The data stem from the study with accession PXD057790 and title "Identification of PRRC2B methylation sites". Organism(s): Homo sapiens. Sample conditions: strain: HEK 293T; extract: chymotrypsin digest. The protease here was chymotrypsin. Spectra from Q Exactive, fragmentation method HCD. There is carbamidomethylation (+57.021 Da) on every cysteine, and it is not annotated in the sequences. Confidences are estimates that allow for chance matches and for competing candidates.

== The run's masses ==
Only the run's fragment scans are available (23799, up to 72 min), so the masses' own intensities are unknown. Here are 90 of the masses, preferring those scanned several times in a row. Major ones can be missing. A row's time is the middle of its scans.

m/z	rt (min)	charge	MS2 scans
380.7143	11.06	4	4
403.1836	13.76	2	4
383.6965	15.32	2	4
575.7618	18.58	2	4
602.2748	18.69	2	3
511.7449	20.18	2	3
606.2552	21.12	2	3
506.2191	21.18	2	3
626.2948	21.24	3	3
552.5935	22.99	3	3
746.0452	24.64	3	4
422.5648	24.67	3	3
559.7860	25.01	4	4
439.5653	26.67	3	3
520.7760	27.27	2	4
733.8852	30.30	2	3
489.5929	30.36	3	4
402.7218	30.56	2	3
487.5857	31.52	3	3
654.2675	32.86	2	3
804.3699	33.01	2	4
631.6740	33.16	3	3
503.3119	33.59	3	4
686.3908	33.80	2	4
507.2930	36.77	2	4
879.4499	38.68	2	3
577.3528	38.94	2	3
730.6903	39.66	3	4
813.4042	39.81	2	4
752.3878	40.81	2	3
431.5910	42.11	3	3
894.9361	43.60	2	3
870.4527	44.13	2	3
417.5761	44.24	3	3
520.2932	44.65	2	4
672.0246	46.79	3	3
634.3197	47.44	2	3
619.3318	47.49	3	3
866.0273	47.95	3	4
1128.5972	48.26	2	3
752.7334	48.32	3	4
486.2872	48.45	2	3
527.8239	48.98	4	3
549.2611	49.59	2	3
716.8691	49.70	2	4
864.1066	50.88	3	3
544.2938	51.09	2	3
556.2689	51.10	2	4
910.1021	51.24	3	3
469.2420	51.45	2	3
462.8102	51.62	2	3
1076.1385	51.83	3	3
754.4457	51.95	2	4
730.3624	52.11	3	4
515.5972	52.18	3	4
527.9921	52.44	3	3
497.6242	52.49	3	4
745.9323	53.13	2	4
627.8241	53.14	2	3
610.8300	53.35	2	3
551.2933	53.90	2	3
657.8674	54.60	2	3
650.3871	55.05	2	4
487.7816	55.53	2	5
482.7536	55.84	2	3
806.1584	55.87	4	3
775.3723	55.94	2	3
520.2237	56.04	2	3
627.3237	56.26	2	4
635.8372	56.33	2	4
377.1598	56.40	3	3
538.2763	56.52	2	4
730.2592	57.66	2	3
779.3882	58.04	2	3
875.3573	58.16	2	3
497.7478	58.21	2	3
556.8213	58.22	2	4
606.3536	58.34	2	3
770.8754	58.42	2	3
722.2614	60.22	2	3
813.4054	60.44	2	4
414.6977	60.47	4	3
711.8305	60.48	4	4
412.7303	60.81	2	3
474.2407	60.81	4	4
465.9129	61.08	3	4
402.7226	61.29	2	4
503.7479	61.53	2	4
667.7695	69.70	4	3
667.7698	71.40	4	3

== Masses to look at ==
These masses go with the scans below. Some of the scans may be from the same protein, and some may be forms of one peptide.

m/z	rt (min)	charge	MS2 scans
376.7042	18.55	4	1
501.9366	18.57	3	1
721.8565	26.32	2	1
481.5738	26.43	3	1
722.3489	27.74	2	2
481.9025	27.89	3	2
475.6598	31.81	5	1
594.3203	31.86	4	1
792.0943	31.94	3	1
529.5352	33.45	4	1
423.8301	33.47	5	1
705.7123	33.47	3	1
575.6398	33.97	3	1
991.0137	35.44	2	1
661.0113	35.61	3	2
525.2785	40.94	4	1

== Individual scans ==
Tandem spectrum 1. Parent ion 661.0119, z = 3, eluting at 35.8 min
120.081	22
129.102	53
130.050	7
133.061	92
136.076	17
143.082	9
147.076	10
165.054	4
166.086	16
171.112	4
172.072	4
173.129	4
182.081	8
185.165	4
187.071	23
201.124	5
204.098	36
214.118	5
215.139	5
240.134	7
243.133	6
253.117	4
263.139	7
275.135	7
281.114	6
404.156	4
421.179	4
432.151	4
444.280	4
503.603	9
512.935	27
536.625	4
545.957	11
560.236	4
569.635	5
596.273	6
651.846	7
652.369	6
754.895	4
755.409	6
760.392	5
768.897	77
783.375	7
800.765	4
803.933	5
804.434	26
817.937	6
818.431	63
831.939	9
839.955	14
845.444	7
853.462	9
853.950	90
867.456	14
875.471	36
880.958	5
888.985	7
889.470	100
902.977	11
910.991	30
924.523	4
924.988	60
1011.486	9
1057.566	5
Marked peaks:
- y1, 133.061
- internal AA, 143.082
- a2, 171.112
- y2-NH3, 187.071
- y2, 204.098
- internal AAA, 214.118
- y3, 275.135
- b14-NH3++, 760.392
- b14++, 768.897
- b7, 783.375
- b15++, 818.431
- b16-NH3++, 845.444
- b16++, 853.950
- b17-NH3++, 880.958
- b17++, 889.470
- b18++, 924.988
- b9, 1011.486
Proposed peptides:
* TPQGQRDLDRIAGQVAAAN - high, 90%
Source protein: Small ribosomal subunit protein eS19 (RPS19, P39019)

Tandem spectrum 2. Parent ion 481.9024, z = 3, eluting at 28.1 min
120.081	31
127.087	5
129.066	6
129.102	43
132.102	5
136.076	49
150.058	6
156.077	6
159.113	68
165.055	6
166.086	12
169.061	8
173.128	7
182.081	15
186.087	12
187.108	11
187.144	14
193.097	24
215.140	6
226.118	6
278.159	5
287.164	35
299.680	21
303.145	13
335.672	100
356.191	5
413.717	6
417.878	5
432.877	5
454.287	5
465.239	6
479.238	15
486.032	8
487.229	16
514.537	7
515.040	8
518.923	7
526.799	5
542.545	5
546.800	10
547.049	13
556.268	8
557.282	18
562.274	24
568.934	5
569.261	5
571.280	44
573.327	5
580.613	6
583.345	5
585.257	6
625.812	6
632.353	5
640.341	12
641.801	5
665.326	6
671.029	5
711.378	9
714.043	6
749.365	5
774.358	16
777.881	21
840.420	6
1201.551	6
Marked peaks:
- immonium F, 120.081
- y1, 166.086
- b5++, 278.159
- y2, 303.145
- b6++, 335.672
- b8++, 413.717
- b9++, 479.238
- y4, 487.229
- b11-H2O++, 562.274
- b11++, 571.280
- y11++, 665.326
- y7, 774.358
Proposed peptides:
* GGRQRN[+0.9840]GVMPSHF - very high, 99%
Source protein: Small ribosomal subunit protein eS19 (RPS19, P39019)

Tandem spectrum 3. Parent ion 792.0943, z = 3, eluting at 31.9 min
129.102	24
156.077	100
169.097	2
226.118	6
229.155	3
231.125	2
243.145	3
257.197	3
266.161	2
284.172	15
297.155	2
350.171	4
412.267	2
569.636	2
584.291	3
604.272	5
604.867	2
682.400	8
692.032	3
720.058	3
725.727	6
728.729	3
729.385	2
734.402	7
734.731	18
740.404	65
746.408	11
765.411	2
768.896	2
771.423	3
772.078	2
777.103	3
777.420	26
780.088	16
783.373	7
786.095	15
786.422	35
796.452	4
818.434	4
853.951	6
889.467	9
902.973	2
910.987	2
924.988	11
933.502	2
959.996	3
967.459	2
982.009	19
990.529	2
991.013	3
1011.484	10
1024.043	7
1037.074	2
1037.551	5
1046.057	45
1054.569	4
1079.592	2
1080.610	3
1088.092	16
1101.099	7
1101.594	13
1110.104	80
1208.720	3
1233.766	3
Relative to scan 1, this peptide measures about 393.25 Da heavier. Recurring here: scan 1's b7, b9, b14++, b15++, b16++, b17++ and b18++.
Marked peaks:
- y1, 156.077
- internal PQ, 226.118
- internal NK, 243.145
- internal KK, 257.197
- y2-H2O, 266.161
- y2, 284.172
- y3, 412.267
- b10++, 584.291
- y13++, 682.400
- b14++, 768.896
- b7, 783.373
- precursor-H2O+++, 786.095
- precursor-NH3+++, 786.422
- y15++, 796.452
- b15++, 818.434
- b16++, 853.951
- b17++, 889.467
- b18++, 924.988
- b19++, 982.009
- b9, 1011.484
- b20-NH3++, 1037.551
- b20++, 1046.057
- y20-H2O++, 1079.592
- b21-H2O++, 1101.099
- b21-NH3++, 1101.594
- b21++, 1110.104
Proposed peptides:
* TPQGQRDLDRIAGQVAAANKKH - very high, 99%
Source protein: Small ribosomal subunit protein eS19 (RPS19, P39019)

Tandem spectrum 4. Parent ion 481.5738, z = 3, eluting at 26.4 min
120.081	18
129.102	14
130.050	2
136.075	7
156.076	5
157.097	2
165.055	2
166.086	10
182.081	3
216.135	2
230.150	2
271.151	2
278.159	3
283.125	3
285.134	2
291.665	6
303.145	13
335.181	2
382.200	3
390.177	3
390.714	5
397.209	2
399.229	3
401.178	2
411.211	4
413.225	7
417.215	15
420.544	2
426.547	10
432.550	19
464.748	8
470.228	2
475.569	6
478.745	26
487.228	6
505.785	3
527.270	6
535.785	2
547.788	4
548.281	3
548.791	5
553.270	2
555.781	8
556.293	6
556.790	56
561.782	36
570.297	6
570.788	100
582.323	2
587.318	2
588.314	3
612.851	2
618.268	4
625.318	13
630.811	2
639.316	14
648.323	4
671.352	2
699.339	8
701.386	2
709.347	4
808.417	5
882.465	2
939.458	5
Against scan 2, the neutral mass is about 0.99 Da lighter. Recurring here: scan 2's b5++, y1, y2 and y4. Shifted by that mass, divided by the ion's charge: scan 2's b6++ to 335.181, b8++ to 413.225, b9++ to 478.745, b11++ to 570.788.
Marked peaks:
- immonium F, 120.081
- internal GV-CO, 129.102
- internal GV, 157.097
- y1, 166.086
- b3, 271.151
- b5++, 278.159
- y2-H2O, 285.134
- y2, 303.145
- b6++, 335.181
- y3, 390.177
- b8++, 413.225
- b9-NH3++, 470.228
- precursor-H2O+++, 475.569
- b9++, 478.745
- y4, 487.228
- b10++, 527.270
- b11-H2O++, 561.782
- b11++, 570.788
- y5, 618.268
- b12++, 639.316
- b7-NH3, 709.347
- b8-NH3, 808.417
- b9-NH3, 939.458
Proposed peptides:
* GGRQRNGVMPSHF - very high, 99%
Source protein: Small ribosomal subunit protein eS19 (RPS19, P39019)

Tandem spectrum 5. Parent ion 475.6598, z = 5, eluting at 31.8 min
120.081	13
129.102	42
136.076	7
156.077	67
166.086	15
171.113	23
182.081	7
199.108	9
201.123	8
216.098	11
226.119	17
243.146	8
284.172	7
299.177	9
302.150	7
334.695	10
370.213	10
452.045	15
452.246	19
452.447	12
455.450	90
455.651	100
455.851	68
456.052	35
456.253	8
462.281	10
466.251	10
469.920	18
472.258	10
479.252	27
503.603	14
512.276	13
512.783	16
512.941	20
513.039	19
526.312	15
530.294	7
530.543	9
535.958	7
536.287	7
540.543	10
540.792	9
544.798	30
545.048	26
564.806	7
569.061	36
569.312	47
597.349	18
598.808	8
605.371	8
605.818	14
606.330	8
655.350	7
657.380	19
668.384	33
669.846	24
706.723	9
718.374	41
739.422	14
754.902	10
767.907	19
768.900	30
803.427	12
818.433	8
Same neutral mass as scan 3, at another charge and at about the same time. The peaks in common include that scan's b14++, b15++, y1 and y2.
Marked peaks:
- y1, 156.077
- a2, 171.113
- b2, 199.108
- y2, 284.172
- y5++, 299.177
- y6++, 334.695
- y7++, 370.213
- y21^5, 455.450
- y21^5 13C, 455.651
- y21^5 13C2, 455.851
- y21^5 13C3, 456.052
- precursor-NH3^5, 472.258
- b14+++, 512.941
- y4, 526.312
- y5, 597.349
- y6, 668.384
- y7, 739.422
- b14++, 768.900
- b15++, 818.433
Proposed peptides:
* TPQGQRDLDRIAGQVAAANKKH - high, 90%
Source protein: Small ribosomal subunit protein eS19 (RPS19, P39019)

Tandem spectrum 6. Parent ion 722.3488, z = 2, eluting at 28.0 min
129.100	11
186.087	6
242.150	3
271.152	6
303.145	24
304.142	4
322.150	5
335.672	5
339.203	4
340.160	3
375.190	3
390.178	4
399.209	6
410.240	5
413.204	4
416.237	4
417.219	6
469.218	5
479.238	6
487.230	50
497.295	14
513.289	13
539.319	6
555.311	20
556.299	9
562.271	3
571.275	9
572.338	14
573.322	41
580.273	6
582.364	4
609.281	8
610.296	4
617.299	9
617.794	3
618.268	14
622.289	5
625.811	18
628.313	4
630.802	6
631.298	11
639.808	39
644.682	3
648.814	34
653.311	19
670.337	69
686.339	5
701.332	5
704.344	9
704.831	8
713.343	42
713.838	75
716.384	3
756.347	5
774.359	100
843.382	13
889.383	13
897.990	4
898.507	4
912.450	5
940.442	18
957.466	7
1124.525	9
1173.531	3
Same neutral mass as scan 2, in a different charge state and at about the same time. The peaks in common include scan 2's b6++, b9++, b11++, y2, y4 and y7.
Marked peaks:
- b3, 271.152
- y2, 303.145
- internal PSH-H2O, 304.142
- internal PSH, 322.150
- b6++, 335.672
- y3, 390.178
- b4, 399.209
- y4-H2O, 469.218
- b9++, 479.238
- y4, 487.230
- b5, 555.311
- b11-H2O++, 562.271
- b11++, 571.275
- y5, 618.268
- b12-H2O++, 630.802
- b12-NH3++, 631.298
- b12++, 639.808
- b6-NH3, 653.311
- b6, 670.337
- precursor-H2O++, 713.343
- precursor-NH3++, 713.838
- y7-H2O, 756.347
- y7, 774.359
- y8, 889.383
- b9-NH3, 940.442
- b9, 957.466
- b11-NH3, 1124.525
Proposed peptides:
* GGRQRN[+0.9840]GVMPSHF - very high, 99%
Source protein: Small ribosomal subunit protein eS19 (RPS19, P39019)

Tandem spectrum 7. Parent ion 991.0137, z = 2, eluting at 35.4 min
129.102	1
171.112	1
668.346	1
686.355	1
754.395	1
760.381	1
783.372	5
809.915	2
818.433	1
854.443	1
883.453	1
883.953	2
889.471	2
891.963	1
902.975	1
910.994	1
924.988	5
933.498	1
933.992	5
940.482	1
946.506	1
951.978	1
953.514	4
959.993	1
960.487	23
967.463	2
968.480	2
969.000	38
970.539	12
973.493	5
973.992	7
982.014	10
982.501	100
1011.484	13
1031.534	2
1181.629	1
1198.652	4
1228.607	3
The same neutral mass as scan 1, in a different charge state and at about the same time. Recurring here: that scan's b7, b9, b15++, b17++ and b18++.
Marked peaks:
- a2, 171.112
- b6, 668.346
- b14-NH3++, 760.381
- b7, 783.372
- b15-NH3++, 809.915
- b15++, 818.433
- y17-NH3++, 883.453
- y17-NH3++ 13C, 883.953
- b17++, 889.471
- y17++, 891.963
- b18++, 924.988
- y18++, 940.482
- y10-NH3, 953.514
- y10, 970.539
- precursor-H2O++, 982.014
- precursor-NH3++, 982.501
- b9, 1011.484
- y12-NH3, 1181.629
- y12, 1198.652
Proposed peptides:
* TPQGQRDLDRIAGQVAAAN - high, 90%
Source protein: Small ribosomal subunit protein eS19 (RPS19, P39019)

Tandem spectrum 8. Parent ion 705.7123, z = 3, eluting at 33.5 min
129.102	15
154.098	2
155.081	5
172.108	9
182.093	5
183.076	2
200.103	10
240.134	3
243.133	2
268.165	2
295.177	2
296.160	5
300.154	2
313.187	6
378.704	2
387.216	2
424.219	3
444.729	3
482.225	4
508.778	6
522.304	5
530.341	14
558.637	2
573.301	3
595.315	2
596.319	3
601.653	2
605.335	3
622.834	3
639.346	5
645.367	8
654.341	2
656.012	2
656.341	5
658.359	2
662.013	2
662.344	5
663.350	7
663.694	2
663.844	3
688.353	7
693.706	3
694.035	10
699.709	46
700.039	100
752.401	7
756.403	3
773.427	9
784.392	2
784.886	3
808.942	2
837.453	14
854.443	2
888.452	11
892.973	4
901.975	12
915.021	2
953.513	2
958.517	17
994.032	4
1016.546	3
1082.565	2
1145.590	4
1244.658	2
Marked peaks:
- a2, 172.108
- b2-H2O, 182.093
- b2-NH3, 183.076
- b2, 200.103
- internal LE, 243.133
- b3-H2O, 295.177
- b3-NH3, 296.160
- internal LEG, 300.154
- b3, 313.187
- y7-NH3++, 378.704
- y7++, 387.216
- b4-H2O, 424.219
- y8++, 444.729
- b5-NH3, 482.225
- y9++, 508.778
- y5, 530.341
- y10++, 573.301
- y16+++, 601.653
- b11-H2O++, 605.335
- y11++, 622.834
- y17+++, 639.346
- y6, 645.367
- y12++, 688.353
- precursor-H2O+++, 699.709
- precursor-NH3+++, 700.039
- y13++, 752.401
- y7-NH3, 756.403
- y7, 773.427
- b14-H2O++, 784.392
- b14-NH3++, 784.886
- y14++, 808.942
- y15++, 837.453
- b8-NH3, 854.443
- y8, 888.452
- y16-H2O++, 892.973
- y16++, 901.975
- b9-NH3, 953.513
- y17++, 958.517
- y18++, 994.032
- y9, 1016.546
- y10, 1145.590
- y11, 1244.658
Proposed peptides:
* QALEGLKMVEKDQDGGRKL - very high, 99%
Source protein: Small ribosomal subunit protein eS19 (RPS19, P39019)

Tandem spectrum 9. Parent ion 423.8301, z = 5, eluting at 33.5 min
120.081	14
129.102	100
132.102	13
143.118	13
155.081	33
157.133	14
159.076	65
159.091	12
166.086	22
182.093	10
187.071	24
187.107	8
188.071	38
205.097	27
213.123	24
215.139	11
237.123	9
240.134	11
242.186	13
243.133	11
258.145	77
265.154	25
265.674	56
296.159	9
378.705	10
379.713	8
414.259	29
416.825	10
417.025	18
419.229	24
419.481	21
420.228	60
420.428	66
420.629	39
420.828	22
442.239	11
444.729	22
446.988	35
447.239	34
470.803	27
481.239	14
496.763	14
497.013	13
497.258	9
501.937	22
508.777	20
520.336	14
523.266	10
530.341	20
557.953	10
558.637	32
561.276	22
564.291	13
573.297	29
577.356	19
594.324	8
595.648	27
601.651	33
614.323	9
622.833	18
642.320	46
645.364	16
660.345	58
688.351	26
The same neutral mass as scan 8, at another charge and at about the same time. The peaks in common include scan 8's y5, y6, y8++, y9++, y10++, y11++, y12++ and y16+++.
Marked peaks:
- y1, 132.102
- b2-H2O, 182.093
- y2-H2O, 242.186
- y5++, 265.674
- b3-NH3, 296.159
- y7-NH3++, 378.705
- precursor-H2O^5, 420.228
- precursor-NH3^5, 420.428
- precursor-NH3^5 13C, 420.629
- precursor-NH3^5 13C2, 420.828
- y8++, 444.729
- b5-H2O, 481.239
- y13+++, 501.937
- y9++, 508.777
- y5, 530.341
- y15+++, 558.637
- y10-H2O++, 564.291
- y10++, 573.297
- b6-H2O, 594.324
- y16+++, 601.651
- y11-NH3++, 614.323
- y11++, 622.833
- y6, 645.364
- y12++, 688.351
Proposed peptides:
* QALEGLKMVEKDQDGGRKL - very high, 99%
Source protein: Small ribosomal subunit protein eS19 (RPS19, P39019)

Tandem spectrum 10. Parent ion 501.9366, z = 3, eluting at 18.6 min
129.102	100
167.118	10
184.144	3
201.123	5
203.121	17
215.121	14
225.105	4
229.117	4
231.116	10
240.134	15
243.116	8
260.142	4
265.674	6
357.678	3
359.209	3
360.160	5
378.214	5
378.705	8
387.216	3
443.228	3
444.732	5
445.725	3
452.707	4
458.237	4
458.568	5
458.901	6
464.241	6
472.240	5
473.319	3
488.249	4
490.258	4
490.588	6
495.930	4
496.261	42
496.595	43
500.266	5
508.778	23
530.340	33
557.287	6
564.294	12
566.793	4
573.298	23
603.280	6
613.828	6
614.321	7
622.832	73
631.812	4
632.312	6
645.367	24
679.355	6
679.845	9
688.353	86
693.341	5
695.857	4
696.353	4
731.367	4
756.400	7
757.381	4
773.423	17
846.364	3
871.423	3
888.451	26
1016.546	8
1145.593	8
Relative to scan 9, the neutral mass is about 611.33 Da lighter. Recurring here: that scan's y5, y5++, y6, y8++, y9++, y10++, y11++ and y12++.
Marked peaks:
- internal VE-CO, 201.123
- internal MV-CO, 203.121
- internal VE, 229.117
- internal MV, 231.116
- b2-NH3, 243.116
- b2, 260.142
- y5++, 265.674
- b6-NH3++, 357.678
- b3, 359.209
- internal MVE, 360.160
- y7-H2O++, 378.214
- y7-NH3++, 378.705
- y7++, 387.216
- y8++, 444.732
- internal VEKD, 472.240
- y4, 473.319
- b4, 488.249
- precursor-H2O+++, 495.930
- precursor-NH3+++, 496.261
- precursor-NH3+++ 13C, 496.595
- y9-NH3++, 500.266
- y9++, 508.778
- y5, 530.340
- y10-H2O++, 564.294
- y10++, 573.298
- y11-H2O++, 613.828
- y11-NH3++, 614.321
- y11++, 622.832
- y6, 645.367
- y12-NH3++, 679.845
- y12++, 688.353
- y7-NH3, 756.400
- y7, 773.423
- y8-NH3, 871.423
- y8, 888.451
- y9, 1016.546
- y10, 1145.593
Proposed peptides:
* KMVEKDQDGGRKL - very high, 99%
Source protein: Small ribosomal subunit protein eS19 (RPS19, P39019)

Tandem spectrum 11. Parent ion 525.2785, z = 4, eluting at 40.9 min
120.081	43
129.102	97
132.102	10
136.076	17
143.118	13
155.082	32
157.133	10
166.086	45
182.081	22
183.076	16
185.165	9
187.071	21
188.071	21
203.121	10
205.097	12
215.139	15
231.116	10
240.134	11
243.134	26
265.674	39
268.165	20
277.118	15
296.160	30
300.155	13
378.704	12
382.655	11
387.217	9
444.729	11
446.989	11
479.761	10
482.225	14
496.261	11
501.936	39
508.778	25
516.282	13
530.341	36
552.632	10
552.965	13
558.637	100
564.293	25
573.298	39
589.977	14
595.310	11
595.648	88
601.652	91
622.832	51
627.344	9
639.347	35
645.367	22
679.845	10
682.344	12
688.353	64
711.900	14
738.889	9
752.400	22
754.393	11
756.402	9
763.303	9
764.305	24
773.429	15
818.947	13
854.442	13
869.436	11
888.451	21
Compared with scan 9, this peptide measures about 17.03 Da lighter. Recurring here: that scan's y8++, y9++, y10++, y11++, y12++, y13+++, y15+++ and y16+++.
Marked peaks:
- y1, 132.102
- a2, 155.082
- b2, 183.076
- internal EG, 187.071
- internal MV-CO, 203.121
- internal LE-CO, 215.139
- internal MV, 231.116
- internal LE, 243.134
- y5++, 265.674
- a3, 268.165
- b3, 296.160
- internal LEG, 300.155
- y7-NH3++, 378.704
- y7++, 387.217
- y8++, 444.729
- y17++++, 479.761
- b5, 482.225
- y13+++, 501.936
- y9++, 508.778
- y5, 530.341
- y15+++, 558.637
- y10-H2O++, 564.293
- y10++, 573.298
- b6, 595.310
- y16+++, 601.652
- y11++, 622.832
- y17+++, 639.347
- y6, 645.367
- y12-NH3++, 679.845
- y12++, 688.353
- y13++, 752.400
- y7-NH3, 756.402
- y7, 773.429
- b8, 854.442
- y8, 888.451
Proposed peptides:
* [-17.0265]-QALEGLKMVEKDQDGGRKL - very high, 99%
Source protein: Small ribosomal subunit protein eS19 (RPS19, P39019)

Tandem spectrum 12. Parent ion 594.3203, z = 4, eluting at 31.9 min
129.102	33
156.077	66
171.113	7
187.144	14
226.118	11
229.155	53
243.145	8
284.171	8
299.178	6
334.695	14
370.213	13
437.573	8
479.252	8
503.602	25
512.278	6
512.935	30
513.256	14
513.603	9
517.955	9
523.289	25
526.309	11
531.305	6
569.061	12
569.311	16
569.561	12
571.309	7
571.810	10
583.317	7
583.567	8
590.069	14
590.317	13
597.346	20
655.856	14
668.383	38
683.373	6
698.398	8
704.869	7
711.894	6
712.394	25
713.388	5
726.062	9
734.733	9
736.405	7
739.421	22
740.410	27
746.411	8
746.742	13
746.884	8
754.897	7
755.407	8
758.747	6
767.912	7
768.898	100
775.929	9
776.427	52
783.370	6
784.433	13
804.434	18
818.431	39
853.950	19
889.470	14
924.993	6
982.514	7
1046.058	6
The same neutral mass as scan 3, at another charge and at about the same time. Recurring here: scan 3's b14++, b15++, b16++, b17++, b18++, b20++, y1 and y2.
Marked peaks:
- y1, 156.077
- a2, 171.113
- internal PQ, 226.118
- internal NK, 243.145
- y2, 284.171
- y5++, 299.178
- y6++, 334.695
- y7++, 370.213
- b14+++, 512.935
- y4, 526.309
- y15+++, 531.305
- y21++++, 569.061
- y21++++ 13C, 569.311
- y21++++ 13C2, 569.561
- precursor-NH3++++, 590.069
- precursor-NH3++++ 13C, 590.317
- y5, 597.346
- y6, 668.383
- y19+++, 683.373
- b13++, 704.869
- y20+++, 726.062
- y7, 739.421
- b21+++, 740.410
- b14++, 768.898
- b7, 783.370
- b15++, 818.431
- b16++, 853.950
- b17++, 889.470
- b18++, 924.993
- b20++, 1046.058
Proposed peptides:
* TPQGQRDLDRIAGQVAAANKKH - very high, 99%
Source protein: Small ribosomal subunit protein eS19 (RPS19, P39019)

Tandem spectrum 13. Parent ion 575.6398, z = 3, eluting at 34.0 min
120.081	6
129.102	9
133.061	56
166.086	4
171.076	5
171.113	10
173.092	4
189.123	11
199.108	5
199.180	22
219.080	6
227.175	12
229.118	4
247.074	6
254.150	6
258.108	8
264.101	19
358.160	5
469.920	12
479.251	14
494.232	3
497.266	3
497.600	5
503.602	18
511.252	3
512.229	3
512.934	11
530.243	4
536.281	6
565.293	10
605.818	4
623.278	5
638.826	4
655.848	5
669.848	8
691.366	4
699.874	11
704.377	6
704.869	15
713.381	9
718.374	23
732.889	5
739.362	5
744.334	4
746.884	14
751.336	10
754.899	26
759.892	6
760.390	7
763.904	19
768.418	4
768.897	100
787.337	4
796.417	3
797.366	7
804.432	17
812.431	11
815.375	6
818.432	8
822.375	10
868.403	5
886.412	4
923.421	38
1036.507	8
Against scan 7, the neutral mass is about 256.12 Da lighter. Recurring here: scan 7's b15++. Moved by the same mass, divided by the ion's charge: scan 7's y17++ to 763.904 (y14++ here), y18++ to 812.431 (y15++ here).
Marked peaks:
- a2, 171.113
- y2, 189.123
- b2, 199.108
- b5-H2O, 494.232
- y13-NH3++, 691.366
- y13++, 699.874
- b13++, 704.869
- y14-H2O++, 754.899
- b14-H2O++, 759.892
- b14-NH3++, 760.390
- y14++, 763.904
- b14++, 768.897
- y15++, 812.431
- b15++, 818.432
Proposed peptides:
* TPQGQRDLDRIAGQVA - high, 90%
Source protein: Small ribosomal subunit protein eS19 (RPS19, P39019)

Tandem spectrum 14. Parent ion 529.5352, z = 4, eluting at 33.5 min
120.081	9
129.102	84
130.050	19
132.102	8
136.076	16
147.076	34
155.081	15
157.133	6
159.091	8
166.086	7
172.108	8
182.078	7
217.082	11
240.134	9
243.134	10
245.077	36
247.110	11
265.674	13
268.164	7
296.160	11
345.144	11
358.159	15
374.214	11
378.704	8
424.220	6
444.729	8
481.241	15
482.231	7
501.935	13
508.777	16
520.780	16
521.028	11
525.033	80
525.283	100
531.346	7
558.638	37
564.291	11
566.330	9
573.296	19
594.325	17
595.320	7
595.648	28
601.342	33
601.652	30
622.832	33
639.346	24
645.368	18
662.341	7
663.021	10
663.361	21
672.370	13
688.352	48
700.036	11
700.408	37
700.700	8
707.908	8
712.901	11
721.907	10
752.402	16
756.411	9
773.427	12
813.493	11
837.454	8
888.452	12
The same neutral mass as scan 9, in a different charge state and at about the same time. Shared peaks include scan 9's y8++, y9++, y10++, y11++, y12++, y13+++, y15+++ and y16+++.
Marked peaks:
- y1, 132.102
- a2, 172.108
- internal LE, 243.134
- y5++, 265.674
- b3-NH3, 296.160
- y7-NH3++, 378.704
- b4-H2O, 424.220
- y8++, 444.729
- b5-H2O, 481.241
- y13+++, 501.935
- y9++, 508.777
- precursor-H2O++++, 525.033
- precursor-NH3++++, 525.283
- y15+++, 558.638
- y10-H2O++, 564.291
- y10++, 573.296
- b6-H2O, 594.325
- y16+++, 601.652
- y11++, 622.832
- y17+++, 639.346
- y6, 645.368
- y18+++, 663.021
- y18+++ 13C, 663.361
- y12++, 688.352
- y13++, 752.402
- y7, 773.427
- y15++, 837.454
- y8, 888.452
Proposed peptides:
* QALEGLKMVEKDQDGGRKL - very high, 99%
Source protein: Small ribosomal subunit protein eS19 (RPS19, P39019)

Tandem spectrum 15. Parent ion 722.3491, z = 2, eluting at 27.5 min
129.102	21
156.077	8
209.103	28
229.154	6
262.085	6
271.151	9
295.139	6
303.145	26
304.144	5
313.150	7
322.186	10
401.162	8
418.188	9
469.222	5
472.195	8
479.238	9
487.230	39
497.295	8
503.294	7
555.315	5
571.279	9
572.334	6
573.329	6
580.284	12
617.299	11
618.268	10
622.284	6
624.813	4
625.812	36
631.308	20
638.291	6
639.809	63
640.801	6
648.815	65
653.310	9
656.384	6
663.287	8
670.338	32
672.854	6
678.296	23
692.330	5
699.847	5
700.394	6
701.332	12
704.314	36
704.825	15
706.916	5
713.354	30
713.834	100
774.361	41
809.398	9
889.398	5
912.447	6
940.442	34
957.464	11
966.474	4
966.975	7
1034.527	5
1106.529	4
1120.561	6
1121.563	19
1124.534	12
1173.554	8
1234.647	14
Same precursor as scan 6 and at about the same time. Recurring here: scan 6's b9, b9++, b11++, b12++, y2, y4, y5 and y7.
Marked peaks:
- b3, 271.151
- y2, 303.145
- y4-H2O, 469.222
- b9++, 479.238
- y4, 487.230
- b5, 555.315
- b11++, 571.279
- y5, 618.268
- b12++, 639.809
- b6-NH3, 653.310
- b6, 670.338
- precursor-NH3++, 713.834
- y7, 774.361
- b8-NH3, 809.398
- b9-NH3, 940.442
- b9, 957.464
- b11-NH3, 1124.534
- y10, 1173.554
Proposed peptides:
* GGRQRN[+0.9840]GVMPSHF - very high, 99%
Source protein: Small ribosomal subunit protein eS19 (RPS19, P39019)

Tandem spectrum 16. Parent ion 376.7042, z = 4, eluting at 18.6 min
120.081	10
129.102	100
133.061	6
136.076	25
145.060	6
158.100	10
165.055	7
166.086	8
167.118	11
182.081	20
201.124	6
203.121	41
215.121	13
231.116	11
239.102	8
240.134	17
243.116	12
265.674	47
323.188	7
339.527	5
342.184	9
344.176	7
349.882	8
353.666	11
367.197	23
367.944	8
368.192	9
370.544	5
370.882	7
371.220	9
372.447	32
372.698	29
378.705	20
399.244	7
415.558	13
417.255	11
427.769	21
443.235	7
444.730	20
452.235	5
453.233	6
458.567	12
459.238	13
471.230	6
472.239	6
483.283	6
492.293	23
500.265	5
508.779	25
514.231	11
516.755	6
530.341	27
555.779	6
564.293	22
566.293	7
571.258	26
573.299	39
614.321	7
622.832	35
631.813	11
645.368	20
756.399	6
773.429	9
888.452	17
Same neutral mass as scan 10, in a different charge state and at about the same time. Recurring here: scan 10's y5++, y6, y7, y8, y8++, y9++, y10++ and y11++.
Marked peaks:
- internal MV-CO, 203.121
- internal MV, 231.116
- b2-NH3, 243.116
- y5++, 265.674
- y6++, 323.188
- b3-NH3, 342.184
- precursor-NH3++++, 372.447
- precursor-NH3++++ 13C, 372.698
- y7-NH3++, 378.705
- internal GGRK, 399.244
- y11+++, 415.558
- y8++, 444.730
- y12+++, 459.238
- b4-NH3, 471.230
- internal VEKD, 472.239
- y9-NH3++, 500.265
- y9++, 508.779
- y5, 530.341
- y10-H2O++, 564.293
- y10++, 573.299
- y11-NH3++, 614.321
- y11++, 622.832
- y6, 645.368
- y7-NH3, 756.399
- y7, 773.429
- y8, 888.452
Proposed peptides:
* KMVEKDQDGGRKL - very high, 99%
Source protein: Small ribosomal subunit protein eS19 (RPS19, P39019)

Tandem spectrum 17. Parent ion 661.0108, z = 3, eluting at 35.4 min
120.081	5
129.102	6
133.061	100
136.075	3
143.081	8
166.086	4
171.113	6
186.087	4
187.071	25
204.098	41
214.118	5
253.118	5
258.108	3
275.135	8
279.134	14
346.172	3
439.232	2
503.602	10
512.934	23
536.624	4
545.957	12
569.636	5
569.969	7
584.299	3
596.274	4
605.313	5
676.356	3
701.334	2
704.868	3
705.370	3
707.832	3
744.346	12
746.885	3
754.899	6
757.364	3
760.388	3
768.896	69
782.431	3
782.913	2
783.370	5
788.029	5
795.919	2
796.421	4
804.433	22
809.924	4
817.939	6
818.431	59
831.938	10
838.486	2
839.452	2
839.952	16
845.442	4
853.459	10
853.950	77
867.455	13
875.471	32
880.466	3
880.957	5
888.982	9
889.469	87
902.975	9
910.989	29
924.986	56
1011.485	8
Same neutral mass as scan 7, at another charge and at about the same time. The peaks in common include that scan's b7, b9, b15++, b17++ and b18++.
Marked peaks:
- y1, 133.061
- internal AA, 143.081
- a2, 171.113
- y2-H2O, 186.087
- y2-NH3, 187.071
- y2, 204.098
- internal AAA, 214.118
- y3-NH3, 258.108
- y3, 275.135
- y4, 346.172
- b10++, 584.299
- b12++, 676.356
- b13++, 704.868
- b13++ 13C, 705.370
- b14-NH3++, 760.388
- b14++, 768.896
- b7, 783.370
- b15-NH3++, 809.924
- b15++, 818.431
- b16-NH3++, 845.442
- b16++, 853.950
- b17-H2O++, 880.466
- b17-NH3++, 880.957
- b17++, 889.469
- b18++, 924.986
- b9, 1011.485
Proposed peptides:
* TPQGQRDLDRIAGQVAAAN - very high, 99%
Source protein: Small ribosomal subunit protein eS19 (RPS19, P39019)

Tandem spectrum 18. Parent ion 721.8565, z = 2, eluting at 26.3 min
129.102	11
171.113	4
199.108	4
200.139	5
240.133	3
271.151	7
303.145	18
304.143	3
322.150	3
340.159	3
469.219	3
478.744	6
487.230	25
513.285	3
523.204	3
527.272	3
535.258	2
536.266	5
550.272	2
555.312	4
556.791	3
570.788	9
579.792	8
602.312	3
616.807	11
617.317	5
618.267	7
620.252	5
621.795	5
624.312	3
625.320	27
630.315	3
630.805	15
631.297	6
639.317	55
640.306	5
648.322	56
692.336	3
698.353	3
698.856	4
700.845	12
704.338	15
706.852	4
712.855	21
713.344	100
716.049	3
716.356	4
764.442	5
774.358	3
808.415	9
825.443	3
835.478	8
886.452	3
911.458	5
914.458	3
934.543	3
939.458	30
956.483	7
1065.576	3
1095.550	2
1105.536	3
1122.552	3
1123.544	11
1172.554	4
Same neutral mass as scan 4, in a different charge state and at about the same time. Recurring here: scan 4's b3, b9++, b10++, b11++, b12++, y2, y4 and y5.
Marked peaks:
- b3, 271.151
- y2, 303.145
- internal PSH-H2O, 304.143
- internal PSH, 322.150
- y4-H2O, 469.219
- b9++, 478.744
- y4, 487.230
- b10++, 527.272
- b5, 555.312
- b11++, 570.788
- y5, 618.267
- b12-H2O++, 630.315
- b12-NH3++, 630.805
- b12++, 639.317
- precursor-H2O++, 712.855
- precursor-NH3++, 713.344
- y7, 774.358
- b8-NH3, 808.415
- b8, 825.443
- b9-NH3, 939.458
- b9, 956.483
- b11-H2O, 1122.552
- b11-NH3, 1123.544
- y10, 1172.554
Proposed peptides:
* GGRQRNGVMPSHF - very high, 99%
Source protein: Small ribosomal subunit protein eS19 (RPS19, P39019)
Probable second peptide in the scan: NIMREKNPDMVAGEKRKF (3+), giving y6 764.442, y7 835.478, b7 886.452, y8 934.543

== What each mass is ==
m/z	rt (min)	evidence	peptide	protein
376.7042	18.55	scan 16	KMVEKDQDGGRKL	RPS19
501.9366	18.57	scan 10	KMVEKDQDGGRKL	RPS19
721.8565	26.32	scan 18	GGRQRNGVMPSHF	RPS19
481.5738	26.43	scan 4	GGRQRNGVMPSHF	RPS19
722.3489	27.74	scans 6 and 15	GGRQRN[+0.9840]GVMPSHF	RPS19
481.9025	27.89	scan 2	GGRQRN[+0.9840]GVMPSHF	RPS19
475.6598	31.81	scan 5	TPQGQRDLDRIAGQVAAANKKH	RPS19
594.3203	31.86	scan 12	TPQGQRDLDRIAGQVAAANKKH	RPS19
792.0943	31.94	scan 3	TPQGQRDLDRIAGQVAAANKKH	RPS19
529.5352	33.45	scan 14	QALEGLKMVEKDQDGGRKL	RPS19
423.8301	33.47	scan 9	QALEGLKMVEKDQDGGRKL	RPS19
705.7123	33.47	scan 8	QALEGLKMVEKDQDGGRKL	RPS19
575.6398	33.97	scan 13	TPQGQRDLDRIAGQVA	RPS19
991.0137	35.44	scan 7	TPQGQRDLDRIAGQVAAAN	RPS19
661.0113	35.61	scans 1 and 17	TPQGQRDLDRIAGQVAAAN	RPS19
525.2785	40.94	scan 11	[-17.0265]-QALEGLKMVEKDQDGGRKL	RPS19

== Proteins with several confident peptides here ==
- Scans 1, 2, 3, 4, 5, 6, 7, 8, 9, 10, 11, 12, 13, 14, 15, 16, 17 and 18: 6 peptides of Small ribosomal subunit protein eS19 (RPS19, P39019). These scans cover residues 80-92 and 105-145 of its 145 residues.